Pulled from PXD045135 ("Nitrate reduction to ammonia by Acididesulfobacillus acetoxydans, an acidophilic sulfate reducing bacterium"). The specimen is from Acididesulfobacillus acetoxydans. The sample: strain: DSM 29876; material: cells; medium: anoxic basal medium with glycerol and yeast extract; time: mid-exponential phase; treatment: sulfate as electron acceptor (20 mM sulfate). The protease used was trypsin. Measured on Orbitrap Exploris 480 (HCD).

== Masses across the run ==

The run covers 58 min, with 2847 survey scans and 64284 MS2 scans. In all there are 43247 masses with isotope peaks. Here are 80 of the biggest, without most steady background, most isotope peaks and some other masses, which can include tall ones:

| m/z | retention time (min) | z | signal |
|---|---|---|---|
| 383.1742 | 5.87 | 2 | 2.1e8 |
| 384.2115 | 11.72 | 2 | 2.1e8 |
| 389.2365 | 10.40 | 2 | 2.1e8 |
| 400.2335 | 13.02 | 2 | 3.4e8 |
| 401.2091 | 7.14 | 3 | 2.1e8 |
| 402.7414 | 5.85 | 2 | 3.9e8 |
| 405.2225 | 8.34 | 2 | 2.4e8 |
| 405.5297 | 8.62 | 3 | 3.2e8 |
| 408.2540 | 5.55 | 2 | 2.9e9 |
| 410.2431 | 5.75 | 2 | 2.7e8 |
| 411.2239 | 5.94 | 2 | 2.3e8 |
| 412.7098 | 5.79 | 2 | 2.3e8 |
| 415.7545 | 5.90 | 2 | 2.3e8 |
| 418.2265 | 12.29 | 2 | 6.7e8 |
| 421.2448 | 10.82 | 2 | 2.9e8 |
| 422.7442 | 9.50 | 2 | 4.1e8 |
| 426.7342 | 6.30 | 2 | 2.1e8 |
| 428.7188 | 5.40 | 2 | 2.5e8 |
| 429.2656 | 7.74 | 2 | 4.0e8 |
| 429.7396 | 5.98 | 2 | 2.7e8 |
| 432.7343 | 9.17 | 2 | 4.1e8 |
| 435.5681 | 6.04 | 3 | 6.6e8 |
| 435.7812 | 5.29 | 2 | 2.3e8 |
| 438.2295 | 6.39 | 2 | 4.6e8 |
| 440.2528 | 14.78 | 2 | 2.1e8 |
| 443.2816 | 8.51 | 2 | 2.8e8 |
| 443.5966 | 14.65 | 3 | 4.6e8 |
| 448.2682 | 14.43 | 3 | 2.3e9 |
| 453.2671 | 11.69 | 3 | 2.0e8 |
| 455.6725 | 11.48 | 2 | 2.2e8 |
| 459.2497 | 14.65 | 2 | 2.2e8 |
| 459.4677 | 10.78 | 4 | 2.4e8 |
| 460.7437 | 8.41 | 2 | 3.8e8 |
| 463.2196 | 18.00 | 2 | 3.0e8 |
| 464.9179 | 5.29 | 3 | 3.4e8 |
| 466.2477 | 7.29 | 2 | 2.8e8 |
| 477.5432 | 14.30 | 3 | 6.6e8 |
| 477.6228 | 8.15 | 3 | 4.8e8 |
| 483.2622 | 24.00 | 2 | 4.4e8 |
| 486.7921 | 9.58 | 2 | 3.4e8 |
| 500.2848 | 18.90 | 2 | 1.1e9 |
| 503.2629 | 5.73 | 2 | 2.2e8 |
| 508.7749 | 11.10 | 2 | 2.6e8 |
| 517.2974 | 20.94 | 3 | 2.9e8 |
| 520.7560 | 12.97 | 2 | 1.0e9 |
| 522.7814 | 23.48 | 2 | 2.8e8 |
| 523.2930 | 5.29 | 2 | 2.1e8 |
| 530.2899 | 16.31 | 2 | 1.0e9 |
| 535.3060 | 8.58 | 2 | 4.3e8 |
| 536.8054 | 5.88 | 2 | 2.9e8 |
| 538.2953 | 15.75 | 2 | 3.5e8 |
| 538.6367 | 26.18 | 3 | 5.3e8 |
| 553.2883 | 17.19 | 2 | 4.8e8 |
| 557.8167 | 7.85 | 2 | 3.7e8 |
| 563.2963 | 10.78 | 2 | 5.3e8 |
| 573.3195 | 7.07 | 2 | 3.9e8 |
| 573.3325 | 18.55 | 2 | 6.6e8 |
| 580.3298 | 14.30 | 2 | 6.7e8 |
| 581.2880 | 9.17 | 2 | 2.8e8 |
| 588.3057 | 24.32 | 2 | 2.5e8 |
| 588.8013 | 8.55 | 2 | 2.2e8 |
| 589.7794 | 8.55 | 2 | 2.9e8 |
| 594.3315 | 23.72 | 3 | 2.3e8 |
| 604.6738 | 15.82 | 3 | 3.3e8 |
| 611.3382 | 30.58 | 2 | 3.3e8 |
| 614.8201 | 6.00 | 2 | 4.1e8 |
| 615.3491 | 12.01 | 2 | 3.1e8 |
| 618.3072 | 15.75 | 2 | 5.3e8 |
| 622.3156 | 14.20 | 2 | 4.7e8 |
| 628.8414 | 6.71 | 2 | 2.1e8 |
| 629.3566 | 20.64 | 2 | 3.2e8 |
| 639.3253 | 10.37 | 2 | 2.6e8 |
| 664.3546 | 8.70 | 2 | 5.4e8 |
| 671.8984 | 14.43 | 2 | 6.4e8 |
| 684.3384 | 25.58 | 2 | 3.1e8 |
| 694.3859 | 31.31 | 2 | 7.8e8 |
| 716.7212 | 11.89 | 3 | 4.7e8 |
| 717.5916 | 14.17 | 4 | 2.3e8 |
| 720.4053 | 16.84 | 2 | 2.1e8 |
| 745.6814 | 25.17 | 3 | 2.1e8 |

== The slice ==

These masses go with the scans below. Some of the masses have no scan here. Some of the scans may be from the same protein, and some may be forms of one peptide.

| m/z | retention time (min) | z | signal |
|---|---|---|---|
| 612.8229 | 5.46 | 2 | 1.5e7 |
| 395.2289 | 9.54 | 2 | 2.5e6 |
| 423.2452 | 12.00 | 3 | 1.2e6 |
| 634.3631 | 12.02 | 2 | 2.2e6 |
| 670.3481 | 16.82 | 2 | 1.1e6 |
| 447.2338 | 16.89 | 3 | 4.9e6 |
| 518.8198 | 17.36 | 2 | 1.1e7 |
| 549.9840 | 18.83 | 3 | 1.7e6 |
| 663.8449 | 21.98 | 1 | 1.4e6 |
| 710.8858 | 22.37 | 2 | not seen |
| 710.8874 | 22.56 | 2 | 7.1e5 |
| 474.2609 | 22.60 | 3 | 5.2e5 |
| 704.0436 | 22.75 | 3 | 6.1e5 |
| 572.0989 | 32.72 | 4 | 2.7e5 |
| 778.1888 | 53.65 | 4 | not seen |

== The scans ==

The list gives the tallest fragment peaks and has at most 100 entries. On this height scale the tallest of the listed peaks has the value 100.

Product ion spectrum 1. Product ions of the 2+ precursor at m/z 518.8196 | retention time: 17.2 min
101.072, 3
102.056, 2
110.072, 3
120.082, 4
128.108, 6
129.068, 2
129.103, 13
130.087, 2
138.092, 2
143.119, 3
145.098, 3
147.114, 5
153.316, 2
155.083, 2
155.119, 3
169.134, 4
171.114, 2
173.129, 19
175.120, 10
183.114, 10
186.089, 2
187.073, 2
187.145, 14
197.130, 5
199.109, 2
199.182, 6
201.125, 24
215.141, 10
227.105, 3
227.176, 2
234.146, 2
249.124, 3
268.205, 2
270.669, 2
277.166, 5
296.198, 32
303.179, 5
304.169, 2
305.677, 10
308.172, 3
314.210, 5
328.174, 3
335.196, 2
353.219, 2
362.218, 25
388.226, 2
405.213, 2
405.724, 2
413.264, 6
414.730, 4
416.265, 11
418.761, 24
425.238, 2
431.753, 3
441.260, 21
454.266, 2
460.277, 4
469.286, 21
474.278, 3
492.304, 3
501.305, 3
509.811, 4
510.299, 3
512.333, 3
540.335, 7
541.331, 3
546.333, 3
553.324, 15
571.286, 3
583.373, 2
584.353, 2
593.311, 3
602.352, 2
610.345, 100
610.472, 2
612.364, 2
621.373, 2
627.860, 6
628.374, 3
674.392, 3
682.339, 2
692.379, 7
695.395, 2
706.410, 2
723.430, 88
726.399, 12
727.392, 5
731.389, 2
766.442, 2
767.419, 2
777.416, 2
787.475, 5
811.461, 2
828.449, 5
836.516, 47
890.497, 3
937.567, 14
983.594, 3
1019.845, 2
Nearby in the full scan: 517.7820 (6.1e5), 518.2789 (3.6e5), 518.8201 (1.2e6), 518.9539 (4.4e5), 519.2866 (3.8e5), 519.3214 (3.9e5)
Top hit: VTILGHLQR
How sure: 0.99
Other candidates: none
Source protein: ATP-dependent 6-phosphofructokinase (pfkA, A0A8S0Y2V6)
Fragment assignments: 101.07: immonium Q, 110.07: immonium H, 143.12: LG-CO internal, 171.11: LG internal, 173.13: a2, 175.12: y1, 183.11: b2-H2O, 187.15: TI-CO internal, 197.13: TI-H2O internal, 199.18: IL-CO internal, 201.13: b2, 215.14: TI internal, 227.18: IL internal, 277.17: y4++, 296.20: b3-H2O, 303.18: y2, 305.68: y5++, 308.17: LGH internal, 314.21: b3, 362.22: y6++, 416.27: y3, 418.76: y7++, 460.28: y8-H2O++, 469.29: y8++, 509.81: precursor-H2O++, 553.32: y4, 610.35: y5, 621.37: b6, 706.41: y6-NH3, 723.43: y6, 836.52: y7, 937.57: y8

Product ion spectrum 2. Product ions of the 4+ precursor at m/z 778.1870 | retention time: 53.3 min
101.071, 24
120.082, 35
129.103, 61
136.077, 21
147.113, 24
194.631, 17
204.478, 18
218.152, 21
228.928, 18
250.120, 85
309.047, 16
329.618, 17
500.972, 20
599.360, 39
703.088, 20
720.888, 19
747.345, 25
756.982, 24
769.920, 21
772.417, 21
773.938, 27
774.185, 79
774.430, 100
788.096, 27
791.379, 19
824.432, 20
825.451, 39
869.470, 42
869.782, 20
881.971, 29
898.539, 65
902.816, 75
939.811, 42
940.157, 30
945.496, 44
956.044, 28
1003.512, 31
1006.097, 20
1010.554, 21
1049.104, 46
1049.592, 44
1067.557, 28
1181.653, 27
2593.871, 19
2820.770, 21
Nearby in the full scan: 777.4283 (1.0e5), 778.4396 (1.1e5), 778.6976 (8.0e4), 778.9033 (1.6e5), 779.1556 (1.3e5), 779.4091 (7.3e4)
Top hit: unidentified

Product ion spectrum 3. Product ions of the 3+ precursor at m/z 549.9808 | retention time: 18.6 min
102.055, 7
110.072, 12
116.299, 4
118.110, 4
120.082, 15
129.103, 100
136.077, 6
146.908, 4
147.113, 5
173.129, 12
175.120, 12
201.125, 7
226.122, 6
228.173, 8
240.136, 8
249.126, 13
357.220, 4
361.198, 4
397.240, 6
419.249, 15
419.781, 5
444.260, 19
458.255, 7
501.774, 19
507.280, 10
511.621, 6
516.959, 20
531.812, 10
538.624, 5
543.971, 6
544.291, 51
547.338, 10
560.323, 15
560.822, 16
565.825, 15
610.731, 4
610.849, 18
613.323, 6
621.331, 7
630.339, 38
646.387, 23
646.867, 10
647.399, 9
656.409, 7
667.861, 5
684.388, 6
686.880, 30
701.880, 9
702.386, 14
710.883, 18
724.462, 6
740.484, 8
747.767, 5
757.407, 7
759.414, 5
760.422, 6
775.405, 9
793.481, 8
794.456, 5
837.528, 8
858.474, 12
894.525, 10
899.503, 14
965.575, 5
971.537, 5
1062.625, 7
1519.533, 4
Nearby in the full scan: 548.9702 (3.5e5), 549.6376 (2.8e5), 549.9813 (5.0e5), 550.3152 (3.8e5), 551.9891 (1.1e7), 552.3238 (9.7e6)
Top hit: VKEATGPATFVKPFR
How sure: 0.98
Other candidates: none
Source protein: Uncharacterized protein (DEACI_0145, A0A8S0W661)
Fragment assignments: 102.06: immonium E, 120.08: immonium F, 175.12: y1, 226.12: GPA internal, 228.17: b2, 357.22: b3, 397.24: y6++, 419.25: y3, 501.77: b10++, 516.96: y14+++, 531.81: y9++, 543.97: precursor-H2O+++, 547.34: y4, 560.32: y10++, 560.82: y10++ 13C, 610.85: y11++, 701.88: y13-H2O++, 702.39: y13-NH3++, 710.88: y13++, 793.48: y6, 894.53: y7, 965.58: y8, 1062.63: y9

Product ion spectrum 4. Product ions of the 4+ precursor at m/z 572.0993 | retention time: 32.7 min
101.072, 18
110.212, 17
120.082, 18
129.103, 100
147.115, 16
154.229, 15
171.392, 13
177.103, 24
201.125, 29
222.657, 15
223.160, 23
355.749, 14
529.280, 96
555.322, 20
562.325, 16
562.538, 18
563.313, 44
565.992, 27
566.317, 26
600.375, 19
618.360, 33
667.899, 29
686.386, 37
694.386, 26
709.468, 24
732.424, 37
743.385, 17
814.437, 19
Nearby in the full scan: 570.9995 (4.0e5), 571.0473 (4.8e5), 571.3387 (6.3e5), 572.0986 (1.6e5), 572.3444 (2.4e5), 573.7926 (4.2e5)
Top hit: LKVSPAILEVLAEGKHPLGSVK
How sure: 0.90
Other candidates: none
Source protein: Alpha/beta hydrolase fold-1 (DEACI_1316, A0A8S0VWB0)
Fragment assignments: 129.10: y1-H2O, 147.12: y1, 600.38: y6, 618.36: y12++, 667.90: y13++, 709.47: b7, 732.42: y14++

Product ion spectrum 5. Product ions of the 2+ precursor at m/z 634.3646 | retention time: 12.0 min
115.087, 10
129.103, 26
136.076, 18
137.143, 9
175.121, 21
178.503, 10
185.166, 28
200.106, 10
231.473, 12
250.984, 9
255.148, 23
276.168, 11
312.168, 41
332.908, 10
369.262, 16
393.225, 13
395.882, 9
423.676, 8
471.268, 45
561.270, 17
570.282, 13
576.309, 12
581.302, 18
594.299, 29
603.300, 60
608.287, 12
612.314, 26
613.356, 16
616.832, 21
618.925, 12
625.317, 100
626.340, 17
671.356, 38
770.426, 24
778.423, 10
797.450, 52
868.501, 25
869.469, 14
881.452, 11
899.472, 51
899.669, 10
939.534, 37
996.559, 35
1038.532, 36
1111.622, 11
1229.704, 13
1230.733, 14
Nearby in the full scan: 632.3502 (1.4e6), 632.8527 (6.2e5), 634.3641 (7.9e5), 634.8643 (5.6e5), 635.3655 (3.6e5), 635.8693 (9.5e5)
Top hit: VLREVAEAAGPR
How sure: 0.99
Other candidates: none
Source protein: Farnesyl diphosphate synthase (DEACI_2516, A0A8S0XC72)
Fragment assignments: 175.12: y1, 185.17: a2, 200.11: AAG internal, 255.15: y2-NH3, 312.17: y3-NH3, 369.26: b3, 471.27: y5, 576.31: y11-NH3++, 671.36: y7, 770.43: y8, 797.45: b7, 868.50: b8, 881.45: y9-H2O, 899.47: y9, 939.53: b9, 996.56: b10, 1038.53: y10-NH3

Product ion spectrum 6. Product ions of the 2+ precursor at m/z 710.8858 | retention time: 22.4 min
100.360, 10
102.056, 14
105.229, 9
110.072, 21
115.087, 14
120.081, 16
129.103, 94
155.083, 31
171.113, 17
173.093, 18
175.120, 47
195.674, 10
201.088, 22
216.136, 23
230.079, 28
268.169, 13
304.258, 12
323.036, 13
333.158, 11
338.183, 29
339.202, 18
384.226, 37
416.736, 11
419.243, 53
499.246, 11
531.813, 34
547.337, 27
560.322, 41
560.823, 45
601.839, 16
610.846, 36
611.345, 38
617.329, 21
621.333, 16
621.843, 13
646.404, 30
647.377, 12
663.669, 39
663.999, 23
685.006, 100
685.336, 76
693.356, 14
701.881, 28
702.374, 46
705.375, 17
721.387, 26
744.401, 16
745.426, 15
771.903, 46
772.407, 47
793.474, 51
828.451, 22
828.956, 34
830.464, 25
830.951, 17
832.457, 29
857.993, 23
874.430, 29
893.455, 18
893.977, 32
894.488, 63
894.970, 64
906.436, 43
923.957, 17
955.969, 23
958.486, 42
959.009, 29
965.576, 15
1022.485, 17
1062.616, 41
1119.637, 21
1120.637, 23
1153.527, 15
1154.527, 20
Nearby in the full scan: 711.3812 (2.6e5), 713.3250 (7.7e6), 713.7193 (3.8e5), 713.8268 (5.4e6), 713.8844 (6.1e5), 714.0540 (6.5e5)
Compared with scan 3, the neutral mass is about 227.16 Da lighter. Shared peaks include scan 3's y3, y4, y6, y8, y9, y9++, y10++ and y11++.
Top hit: EATGPATFVKPFR
How sure: 0.99
Other candidates: none
Source protein: Uncharacterized protein (DEACI_0145, A0A8S0W661)
Fragment assignments: 102.06: a1, 120.08: immonium F, 173.09: a2, 175.12: y1, 201.09: b2, 419.24: y3, 531.81: y9++, 547.34: y4, 560.32: y10++, 560.82: y10++ 13C, 601.84: y11-H2O++, 610.85: y11++, 611.35: y11++ 13C, 646.40: y5, 701.88: precursor-H2O++, 702.37: precursor-NH3++, 793.47: y6, 874.43: b9, 965.58: y8, 1062.62: y9, 1119.64: y10, 1120.64: y10 13C

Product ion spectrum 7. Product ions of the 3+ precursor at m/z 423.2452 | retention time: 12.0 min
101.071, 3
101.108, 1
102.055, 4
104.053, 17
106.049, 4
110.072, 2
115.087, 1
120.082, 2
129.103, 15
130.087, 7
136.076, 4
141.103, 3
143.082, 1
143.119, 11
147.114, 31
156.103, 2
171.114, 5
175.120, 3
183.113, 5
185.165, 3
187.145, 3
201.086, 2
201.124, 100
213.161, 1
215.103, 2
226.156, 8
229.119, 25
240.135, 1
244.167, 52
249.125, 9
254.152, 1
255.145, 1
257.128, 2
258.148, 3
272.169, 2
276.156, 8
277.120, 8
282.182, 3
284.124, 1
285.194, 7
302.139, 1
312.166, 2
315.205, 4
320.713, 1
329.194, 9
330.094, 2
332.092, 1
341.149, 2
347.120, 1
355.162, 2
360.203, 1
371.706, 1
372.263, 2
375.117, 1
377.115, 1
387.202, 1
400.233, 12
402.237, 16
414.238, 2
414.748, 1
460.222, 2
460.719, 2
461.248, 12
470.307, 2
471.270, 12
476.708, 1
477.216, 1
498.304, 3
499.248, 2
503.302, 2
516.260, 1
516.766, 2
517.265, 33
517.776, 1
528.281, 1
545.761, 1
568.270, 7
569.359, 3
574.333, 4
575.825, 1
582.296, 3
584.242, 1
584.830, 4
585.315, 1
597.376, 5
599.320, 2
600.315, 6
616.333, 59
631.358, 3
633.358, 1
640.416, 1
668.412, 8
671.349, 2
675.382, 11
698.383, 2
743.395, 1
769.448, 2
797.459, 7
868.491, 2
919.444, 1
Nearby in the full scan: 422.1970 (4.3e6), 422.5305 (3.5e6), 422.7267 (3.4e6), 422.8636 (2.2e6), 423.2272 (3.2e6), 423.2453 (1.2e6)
Same neutral mass as scan 5, in a different charge state and at about the same time. The peaks in common include scan 5's b7, b8, y1, y5 and y7.
Top hit: VLREVAEAAGPR
How sure: 0.90
Other candidates: none
Source protein: Farnesyl diphosphate synthase (DEACI_2516, A0A8S0XC72)
Fragment assignments: 102.06: immonium E, 175.12: y1, 185.17: a2, 213.16: b2, 255.15: y2-NH3, 272.17: y2, 312.17: y3-NH3, 329.19: y3, 400.23: y4, 470.31: a4, 471.27: y5, 498.30: b4, 528.28: y10++, 575.83: y11-H2O++, 582.30: y6-H2O, 584.83: y11++, 597.38: b5, 600.32: y6, 640.42: a6, 668.41: b6, 671.35: y7, 797.46: b7, 868.49: b8

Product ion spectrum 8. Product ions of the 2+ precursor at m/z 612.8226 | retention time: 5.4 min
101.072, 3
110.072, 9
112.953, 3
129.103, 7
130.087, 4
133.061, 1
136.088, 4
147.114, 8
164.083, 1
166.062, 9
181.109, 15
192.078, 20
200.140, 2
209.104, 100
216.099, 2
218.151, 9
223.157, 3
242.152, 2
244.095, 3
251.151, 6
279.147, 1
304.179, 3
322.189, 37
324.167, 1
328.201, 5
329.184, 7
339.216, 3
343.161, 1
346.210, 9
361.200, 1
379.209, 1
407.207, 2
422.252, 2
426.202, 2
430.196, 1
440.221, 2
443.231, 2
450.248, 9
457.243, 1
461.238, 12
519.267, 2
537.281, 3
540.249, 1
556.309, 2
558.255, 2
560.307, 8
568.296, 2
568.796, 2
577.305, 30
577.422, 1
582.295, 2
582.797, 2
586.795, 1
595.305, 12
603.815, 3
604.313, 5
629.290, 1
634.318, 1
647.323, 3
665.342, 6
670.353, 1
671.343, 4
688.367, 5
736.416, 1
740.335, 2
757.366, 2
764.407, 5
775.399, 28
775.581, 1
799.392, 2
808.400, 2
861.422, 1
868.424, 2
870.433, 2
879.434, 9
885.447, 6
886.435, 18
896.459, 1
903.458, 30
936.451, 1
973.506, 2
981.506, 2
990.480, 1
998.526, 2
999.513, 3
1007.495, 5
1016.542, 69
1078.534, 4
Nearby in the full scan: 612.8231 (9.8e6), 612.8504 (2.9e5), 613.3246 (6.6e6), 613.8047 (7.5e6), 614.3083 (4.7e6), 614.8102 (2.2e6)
Top hit: AHLQSQVDQAK
How sure: 0.99
Other candidates: none
Source protein: Farnesyl diphosphate synthase (DEACI_2516, A0A8S0XC72)
Fragment assignments: 101.07: immonium Q, 110.07: immonium H, 129.10: y1-H2O, 130.09: y1-NH3, 147.11: y1, 181.11: a2, 200.14: y2-H2O, 209.10: b2, 216.10: QS internal, 218.15: y2, 223.16: HL-CO internal, 242.15: LQ internal, 244.10: DQ internal, 251.15: HL internal, 304.18: b3-H2O, 322.19: b3, 324.17: b6-H2O++, 328.20: y3-H2O, 329.18: y3-NH3, 343.16: QVD internal, 346.21: y3, 379.21: HLQ internal, 422.25: a4, 430.20: SQVD internal, 440.22: b8++, 443.23: y4-H2O, 450.25: b4, 457.24: LQSQ internal, 461.24: y4, 519.27: b5-H2O, 537.28: b5, 560.31: y5, 568.30: y10-H2O++, 568.80: y10-NH3++, 577.31: y10++, 603.82: precursor-H2O++, 604.31: precursor-NH3++, 647.32: b6-H2O, 665.34: b6, 670.35: y6-H2O, 671.34: y6-NH3, 688.37: y6, 736.42: a7, 764.41: b7, 775.40: y7, 861.42: b8-H2O, 879.43: b8, 885.45: y8-H2O, 886.44: y8-NH3, 903.46: y8, 998.53: y9-H2O, 999.51: y9-NH3, 1007.50: b9, 1016.54: y9, 1078.53: b10

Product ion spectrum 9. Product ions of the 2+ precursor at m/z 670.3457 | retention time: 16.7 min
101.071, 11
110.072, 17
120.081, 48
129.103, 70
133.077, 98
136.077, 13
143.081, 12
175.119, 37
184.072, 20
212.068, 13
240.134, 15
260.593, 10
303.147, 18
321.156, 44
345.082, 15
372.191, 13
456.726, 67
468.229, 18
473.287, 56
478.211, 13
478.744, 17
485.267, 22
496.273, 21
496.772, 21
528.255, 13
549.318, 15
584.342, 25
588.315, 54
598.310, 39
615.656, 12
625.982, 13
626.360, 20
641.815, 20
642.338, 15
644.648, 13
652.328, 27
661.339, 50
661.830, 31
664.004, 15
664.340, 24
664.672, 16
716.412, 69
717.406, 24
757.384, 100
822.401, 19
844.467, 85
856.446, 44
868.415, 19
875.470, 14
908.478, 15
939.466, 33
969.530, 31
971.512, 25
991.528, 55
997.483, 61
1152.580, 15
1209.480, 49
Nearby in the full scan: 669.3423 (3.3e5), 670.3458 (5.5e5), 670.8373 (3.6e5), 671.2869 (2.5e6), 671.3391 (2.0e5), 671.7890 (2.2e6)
Top hit: GSGFFQKDGQIR
How sure: 0.99
Other candidates: none
Source protein: Uncharacterized protein (DEACI_0145, A0A8S0W661)
Fragment assignments: 101.07: immonium Q, 120.08: immonium F, 175.12: y1, 184.07: b3-H2O, 372.19: QKD internal, 473.29: y4, 478.21: b5-H2O, 496.27: y8++, 496.77: y8++ 13C, 588.32: y5, 598.31: y10++, 661.34: precursor-H2O++, 661.83: precursor-NH3++, 716.41: y6, 844.47: y7, 991.53: y8

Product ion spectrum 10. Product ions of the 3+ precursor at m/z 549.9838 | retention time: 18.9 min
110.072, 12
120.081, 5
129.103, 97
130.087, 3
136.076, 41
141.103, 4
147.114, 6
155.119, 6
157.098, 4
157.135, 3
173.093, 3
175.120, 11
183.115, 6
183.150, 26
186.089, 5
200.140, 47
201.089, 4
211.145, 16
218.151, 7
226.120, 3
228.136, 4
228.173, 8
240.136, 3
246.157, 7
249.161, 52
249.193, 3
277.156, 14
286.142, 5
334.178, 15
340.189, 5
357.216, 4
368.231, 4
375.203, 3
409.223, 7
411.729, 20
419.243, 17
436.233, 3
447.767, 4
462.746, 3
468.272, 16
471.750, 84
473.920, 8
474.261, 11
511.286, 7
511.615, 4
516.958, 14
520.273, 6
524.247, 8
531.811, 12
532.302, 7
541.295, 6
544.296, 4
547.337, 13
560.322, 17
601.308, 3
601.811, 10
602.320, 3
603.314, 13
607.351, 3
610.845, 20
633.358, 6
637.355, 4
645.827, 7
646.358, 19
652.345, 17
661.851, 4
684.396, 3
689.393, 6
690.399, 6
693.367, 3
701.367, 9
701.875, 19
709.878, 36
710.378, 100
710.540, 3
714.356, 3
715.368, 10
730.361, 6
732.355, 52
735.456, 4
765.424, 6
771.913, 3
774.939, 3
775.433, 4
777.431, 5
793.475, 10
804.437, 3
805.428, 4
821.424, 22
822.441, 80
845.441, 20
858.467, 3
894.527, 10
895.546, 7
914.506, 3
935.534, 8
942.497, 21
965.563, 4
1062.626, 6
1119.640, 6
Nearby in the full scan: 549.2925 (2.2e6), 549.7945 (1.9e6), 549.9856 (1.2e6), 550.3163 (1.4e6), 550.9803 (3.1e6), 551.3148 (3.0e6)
The same precursor as scan 3 and at about the same time. Recurring here: scan 3's y6, y7, y8, y9, y9++, y10++, y11++ and y14+++.
Top hit: VKEATGPATFVKPFR
How sure: 0.99
Other candidates: none
Source protein: Uncharacterized protein (DEACI_0145, A0A8S0W661)
Fragment assignments: 120.08: immonium F, 175.12: y1, 211.15: b2-NH3, 228.17: b2, 340.19: b3-NH3, 357.22: b3, 419.24: y3, 447.77: y7++, 474.26: y13+++, 511.29: b5-H2O, 516.96: y14+++, 531.81: y9++, 547.34: y4, 560.32: y10++, 610.85: y11++, 637.36: y12-H2O++, 646.36: y12++, 701.88: y13-H2O++, 774.94: y14++, 793.48: y6, 894.53: y7, 965.56: y8, 1062.63: y9, 1119.64: y10
Looks chimeric with: YLGLKDYAR (2+), giving 246.16: y2, 277.16: b2, 334.18: b3, 409.22: y3, 524.25: y4, 652.35: y5, 935.53: y8

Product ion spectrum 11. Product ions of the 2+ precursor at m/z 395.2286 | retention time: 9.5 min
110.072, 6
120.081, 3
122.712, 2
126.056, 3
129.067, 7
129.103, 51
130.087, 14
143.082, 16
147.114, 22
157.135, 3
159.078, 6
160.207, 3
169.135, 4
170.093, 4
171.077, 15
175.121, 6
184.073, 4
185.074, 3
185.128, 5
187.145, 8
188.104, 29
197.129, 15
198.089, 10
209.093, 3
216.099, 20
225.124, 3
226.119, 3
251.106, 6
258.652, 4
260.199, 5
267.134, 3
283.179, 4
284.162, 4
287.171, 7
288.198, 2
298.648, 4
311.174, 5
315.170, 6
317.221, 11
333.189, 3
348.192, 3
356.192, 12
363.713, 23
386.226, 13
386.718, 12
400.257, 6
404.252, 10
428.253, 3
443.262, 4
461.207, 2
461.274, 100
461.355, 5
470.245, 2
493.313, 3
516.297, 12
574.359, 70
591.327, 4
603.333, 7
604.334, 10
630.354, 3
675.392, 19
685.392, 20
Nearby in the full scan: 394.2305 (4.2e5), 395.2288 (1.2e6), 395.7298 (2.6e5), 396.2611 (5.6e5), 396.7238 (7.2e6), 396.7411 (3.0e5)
Top hit: NTLGSGLK
How sure: 0.99
Other candidates: none
Source protein: Uncharacterized protein (DEACI_0145, A0A8S0W661)
Fragment assignments: 129.10: y1-H2O, 130.09: y1-NH3, 147.11: y1, 188.10: a2, 198.09: b2-H2O, 216.10: b2, 260.20: y2, 311.17: b3-H2O, 315.17: LGSG internal, 317.22: y3, 386.23: precursor-H2O++, 386.72: precursor-NH3++, 404.25: y4, 443.26: y5-H2O, 461.27: y5, 574.36: y6

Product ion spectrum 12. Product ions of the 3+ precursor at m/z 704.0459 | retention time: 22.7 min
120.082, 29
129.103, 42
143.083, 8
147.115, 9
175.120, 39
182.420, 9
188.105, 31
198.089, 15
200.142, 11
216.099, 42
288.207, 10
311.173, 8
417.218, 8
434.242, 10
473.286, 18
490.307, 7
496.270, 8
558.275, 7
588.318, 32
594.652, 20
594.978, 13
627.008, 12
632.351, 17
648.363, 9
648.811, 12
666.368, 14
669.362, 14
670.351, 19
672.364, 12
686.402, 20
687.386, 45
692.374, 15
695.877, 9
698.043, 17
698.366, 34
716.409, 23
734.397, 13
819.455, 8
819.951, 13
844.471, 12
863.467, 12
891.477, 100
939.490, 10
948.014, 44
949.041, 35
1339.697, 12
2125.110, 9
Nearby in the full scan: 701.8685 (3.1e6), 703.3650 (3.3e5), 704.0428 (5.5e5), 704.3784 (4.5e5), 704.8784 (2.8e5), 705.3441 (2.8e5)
Relative to scan 9, the neutral mass is about 770.44 Da heavier. Shared peaks include that scan's y1, y4, y5, y6, y7 and y8++.
Top hit: NTLGSGLKGSGFFQKDGQIR
How sure: 0.99
Other candidates: none
Source protein: Uncharacterized protein (DEACI_0145, A0A8S0W661)
Fragment assignments: 120.08: immonium F, 175.12: y1, 188.11: a2, 198.09: b2-H2O, 216.10: b2, 288.21: y2, 311.17: b3-H2O, 473.29: y4, 496.27: y8++, 588.32: y5, 594.65: y17+++, 632.35: y18+++, 670.35: y12++, 698.04: precursor-H2O+++, 698.37: precursor-NH3+++, 716.41: y6, 734.40: y13++, 819.46: y15++, 819.95: y15++ 13C, 844.47: y7, 891.48: y17++, 939.49: y18-NH3++, 948.01: y18++, 1339.70: y12

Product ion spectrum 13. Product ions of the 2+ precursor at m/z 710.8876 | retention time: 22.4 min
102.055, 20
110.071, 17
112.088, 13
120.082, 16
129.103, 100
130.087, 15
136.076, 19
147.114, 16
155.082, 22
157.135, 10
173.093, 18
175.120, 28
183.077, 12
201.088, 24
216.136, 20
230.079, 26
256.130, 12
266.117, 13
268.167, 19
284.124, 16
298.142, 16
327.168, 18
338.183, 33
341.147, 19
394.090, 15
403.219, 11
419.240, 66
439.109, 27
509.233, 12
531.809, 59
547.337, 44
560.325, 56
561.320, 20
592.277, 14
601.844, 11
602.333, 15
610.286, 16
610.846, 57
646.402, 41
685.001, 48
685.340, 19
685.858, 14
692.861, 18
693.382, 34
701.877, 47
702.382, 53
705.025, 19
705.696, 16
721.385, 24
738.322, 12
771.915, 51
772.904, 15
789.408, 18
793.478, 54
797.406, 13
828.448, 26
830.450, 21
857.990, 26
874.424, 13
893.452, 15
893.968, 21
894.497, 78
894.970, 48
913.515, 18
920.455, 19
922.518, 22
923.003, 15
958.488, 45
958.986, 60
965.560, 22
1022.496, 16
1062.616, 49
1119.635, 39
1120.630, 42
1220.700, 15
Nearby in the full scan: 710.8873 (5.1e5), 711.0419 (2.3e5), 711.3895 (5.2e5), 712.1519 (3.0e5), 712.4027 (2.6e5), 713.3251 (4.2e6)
Same precursor as scan 6 and at about the same time. Shared peaks include that scan's y5, y6, y8, y9, y9++, y10, y10++ and y11++.
Top hit: EATGPATFVKPFR
How sure: 0.99
Other candidates: none
Source protein: Uncharacterized protein (DEACI_0145, A0A8S0W661)
Fragment assignments: 102.06: a1, 112.09: immonium R-NH3, 120.08: immonium F, 155.08: GP internal, 173.09: a2, 175.12: y1, 183.08: b2-H2O, 201.09: b2, 256.13: TGP internal, 284.12: b3-H2O, 327.17: ATGP internal, 341.15: b4-H2O, 419.24: y3, 509.23: b6-H2O, 531.81: y9++, 547.34: y4, 560.33: y10++, 601.84: y11-H2O++, 602.33: y11-NH3++, 610.29: b7-H2O, 610.85: y11++, 646.40: y5, 701.88: precursor-H2O++, 702.38: precursor-NH3++, 793.48: y6, 874.42: b9, 965.56: y8, 1062.62: y9, 1119.64: y10, 1120.63: y10 13C

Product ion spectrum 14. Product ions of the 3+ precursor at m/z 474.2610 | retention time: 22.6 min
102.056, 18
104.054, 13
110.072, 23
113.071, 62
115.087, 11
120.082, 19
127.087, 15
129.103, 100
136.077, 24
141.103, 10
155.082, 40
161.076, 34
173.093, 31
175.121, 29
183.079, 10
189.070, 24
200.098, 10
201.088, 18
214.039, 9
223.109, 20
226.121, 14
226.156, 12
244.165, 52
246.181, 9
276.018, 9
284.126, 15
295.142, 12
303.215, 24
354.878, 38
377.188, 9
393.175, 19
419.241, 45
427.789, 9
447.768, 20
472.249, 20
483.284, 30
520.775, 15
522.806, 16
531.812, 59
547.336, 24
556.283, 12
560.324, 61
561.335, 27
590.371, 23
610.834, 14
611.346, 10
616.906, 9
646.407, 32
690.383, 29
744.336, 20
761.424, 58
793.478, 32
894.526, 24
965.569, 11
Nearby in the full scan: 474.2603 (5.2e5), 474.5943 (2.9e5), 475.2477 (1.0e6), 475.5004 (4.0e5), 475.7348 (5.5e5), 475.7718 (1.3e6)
Same neutral mass as scan 13, at another charge and at about the same time. Shared peaks include that scan's y1, y3, y4, y5, y6, y8, y9++ and y10++.
Top hit: EATGPATFVKPFR
How sure: 0.99
Other candidates: none
Source protein: Uncharacterized protein (DEACI_0145, A0A8S0W661)
Fragment assignments: 102.06: a1, 120.08: immonium F, 173.09: a2, 175.12: y1, 183.08: b2-H2O, 201.09: b2, 226.12: GPA internal, 284.13: b3-H2O, 419.24: y3, 447.77: y7++, 483.28: y8++, 522.81: y9-H2O++, 531.81: y9++, 547.34: y4, 560.32: y10++, 646.41: y5, 793.48: y6, 894.53: y7, 965.57: y8

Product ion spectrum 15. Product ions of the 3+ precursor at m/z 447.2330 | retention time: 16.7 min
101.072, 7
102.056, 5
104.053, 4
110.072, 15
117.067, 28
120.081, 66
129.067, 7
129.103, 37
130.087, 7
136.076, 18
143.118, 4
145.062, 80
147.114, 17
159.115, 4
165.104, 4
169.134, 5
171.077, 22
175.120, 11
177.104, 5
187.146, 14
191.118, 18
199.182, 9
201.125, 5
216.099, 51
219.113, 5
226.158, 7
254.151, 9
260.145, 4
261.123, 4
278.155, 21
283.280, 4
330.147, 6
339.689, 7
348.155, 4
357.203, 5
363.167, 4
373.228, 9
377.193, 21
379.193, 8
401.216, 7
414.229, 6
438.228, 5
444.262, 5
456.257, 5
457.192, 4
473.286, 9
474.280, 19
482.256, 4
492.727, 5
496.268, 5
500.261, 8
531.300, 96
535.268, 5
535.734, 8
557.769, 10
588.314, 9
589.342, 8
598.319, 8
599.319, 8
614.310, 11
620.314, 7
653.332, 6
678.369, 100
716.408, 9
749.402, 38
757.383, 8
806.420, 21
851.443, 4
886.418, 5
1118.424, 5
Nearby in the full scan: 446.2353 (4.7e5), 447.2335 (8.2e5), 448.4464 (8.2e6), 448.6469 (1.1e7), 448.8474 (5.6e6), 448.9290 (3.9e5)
Same neutral mass as scan 9, in a different charge state and at about the same time. Recurring here: scan 9's y1, y4, y5, y6, y8++ and y10++.
Top hit: GSGFFQKDGQIR
How sure: 0.99
Other candidates: none
Source protein: Uncharacterized protein (DEACI_0145, A0A8S0W661)
Fragment assignments: 101.07: immonium Q, 117.07: a2, 120.08: immonium F, 145.06: b2, 175.12: y1, 414.23: y7-NH3++, 456.26: y4-NH3, 473.29: y4, 496.27: y8++, 588.31: y5, 598.32: y10++, 716.41: y6

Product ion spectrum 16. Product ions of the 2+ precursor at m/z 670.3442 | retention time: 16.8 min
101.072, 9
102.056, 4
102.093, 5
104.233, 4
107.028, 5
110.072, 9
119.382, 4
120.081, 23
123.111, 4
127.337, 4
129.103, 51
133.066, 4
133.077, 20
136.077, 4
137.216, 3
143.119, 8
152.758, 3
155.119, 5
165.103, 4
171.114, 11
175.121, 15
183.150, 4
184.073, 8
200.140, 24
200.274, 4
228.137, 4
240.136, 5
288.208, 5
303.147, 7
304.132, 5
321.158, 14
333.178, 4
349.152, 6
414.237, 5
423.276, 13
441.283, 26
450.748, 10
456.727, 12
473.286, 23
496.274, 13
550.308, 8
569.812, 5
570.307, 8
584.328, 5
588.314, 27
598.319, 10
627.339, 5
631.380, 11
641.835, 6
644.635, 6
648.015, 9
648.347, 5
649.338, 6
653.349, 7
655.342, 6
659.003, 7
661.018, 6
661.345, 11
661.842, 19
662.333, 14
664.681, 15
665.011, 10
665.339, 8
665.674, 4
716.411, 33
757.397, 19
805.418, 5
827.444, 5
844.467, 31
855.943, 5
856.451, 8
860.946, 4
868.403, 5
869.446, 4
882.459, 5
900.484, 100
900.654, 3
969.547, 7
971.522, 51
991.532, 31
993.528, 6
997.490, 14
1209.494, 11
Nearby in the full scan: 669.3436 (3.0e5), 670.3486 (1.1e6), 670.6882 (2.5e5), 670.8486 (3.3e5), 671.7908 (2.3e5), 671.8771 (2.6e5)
Same precursor as scan 9 and at about the same time. Recurring here: that scan's y1, y4, y5, y6, y7, y8, y8++ and y10++.
Top hit: GSGFFQKDGQIR
How sure: 0.99
Other candidates: none
Source protein: Uncharacterized protein (DEACI_0145, A0A8S0W661)
Fragment assignments: 101.07: immonium Q, 120.08: immonium F, 175.12: y1, 184.07: b3-H2O, 288.21: y2, 321.16: a4, 349.15: b4, 473.29: y4, 496.27: y8++, 569.81: y9++, 570.31: y5-H2O, 588.31: y5, 598.32: y10++, 641.84: y11++, 661.35: precursor-H2O++, 661.84: precursor-NH3++, 716.41: y6, 827.44: y7-NH3, 844.47: y7, 991.53: y8
Looks chimeric with: GLAKAPGDTELLR (2+), giving 171.11: b2, 441.28: b5, 631.38: y5, 900.48: y8, 971.52: y9

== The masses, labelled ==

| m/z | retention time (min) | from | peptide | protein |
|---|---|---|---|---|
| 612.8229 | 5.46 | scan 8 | AHLQSQVDQAK | Farnesyl diphosphate synthase (A0A8S0XC72) |
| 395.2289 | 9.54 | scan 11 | NTLGSGLK | Uncharacterized protein (A0A8S0W661) |
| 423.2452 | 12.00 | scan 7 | VLREVAEAAGPR | Farnesyl diphosphate synthase (A0A8S0XC72) |
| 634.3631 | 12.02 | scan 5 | VLREVAEAAGPR | Farnesyl diphosphate synthase (A0A8S0XC72) |
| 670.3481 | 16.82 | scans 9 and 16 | GSGFFQKDGQIR | Uncharacterized protein (A0A8S0W661) |
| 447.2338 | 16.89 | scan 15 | GSGFFQKDGQIR | Uncharacterized protein (A0A8S0W661) |
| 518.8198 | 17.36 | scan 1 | VTILGHLQR | pfkA |
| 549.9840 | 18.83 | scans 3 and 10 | VKEATGPATFVKPFR | Uncharacterized protein (A0A8S0W661) |
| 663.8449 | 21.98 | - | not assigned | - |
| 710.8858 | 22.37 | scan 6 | EATGPATFVKPFR | Uncharacterized protein (A0A8S0W661) |
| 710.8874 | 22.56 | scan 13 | EATGPATFVKPFR | Uncharacterized protein (A0A8S0W661) |
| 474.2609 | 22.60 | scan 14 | EATGPATFVKPFR | Uncharacterized protein (A0A8S0W661) |
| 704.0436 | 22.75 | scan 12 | NTLGSGLKGSGFFQKDGQIR | Uncharacterized protein (A0A8S0W661) |
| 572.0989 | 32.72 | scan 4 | LKVSPAILEVLAEGKHPLGSVK | Alpha/beta hydrolase fold-1 (A0A8S0VWB0) |
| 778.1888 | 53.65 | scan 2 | not assigned | - |

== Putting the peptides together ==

- Scans 3, 6, 9, 10, 11, 12, 13, 14, 15 and 16: 5 peptides of Uncharacterized protein (DEACI_0145, A0A8S0W661). These scans cover residues 40-59 and 325-339 of its 452 residues.
- Scans 5, 7 and 8: 2 peptides of Farnesyl diphosphate synthase (DEACI_2516, A0A8S0XC72). These scans cover residues 138-149 and 257-267 of its 292 residues.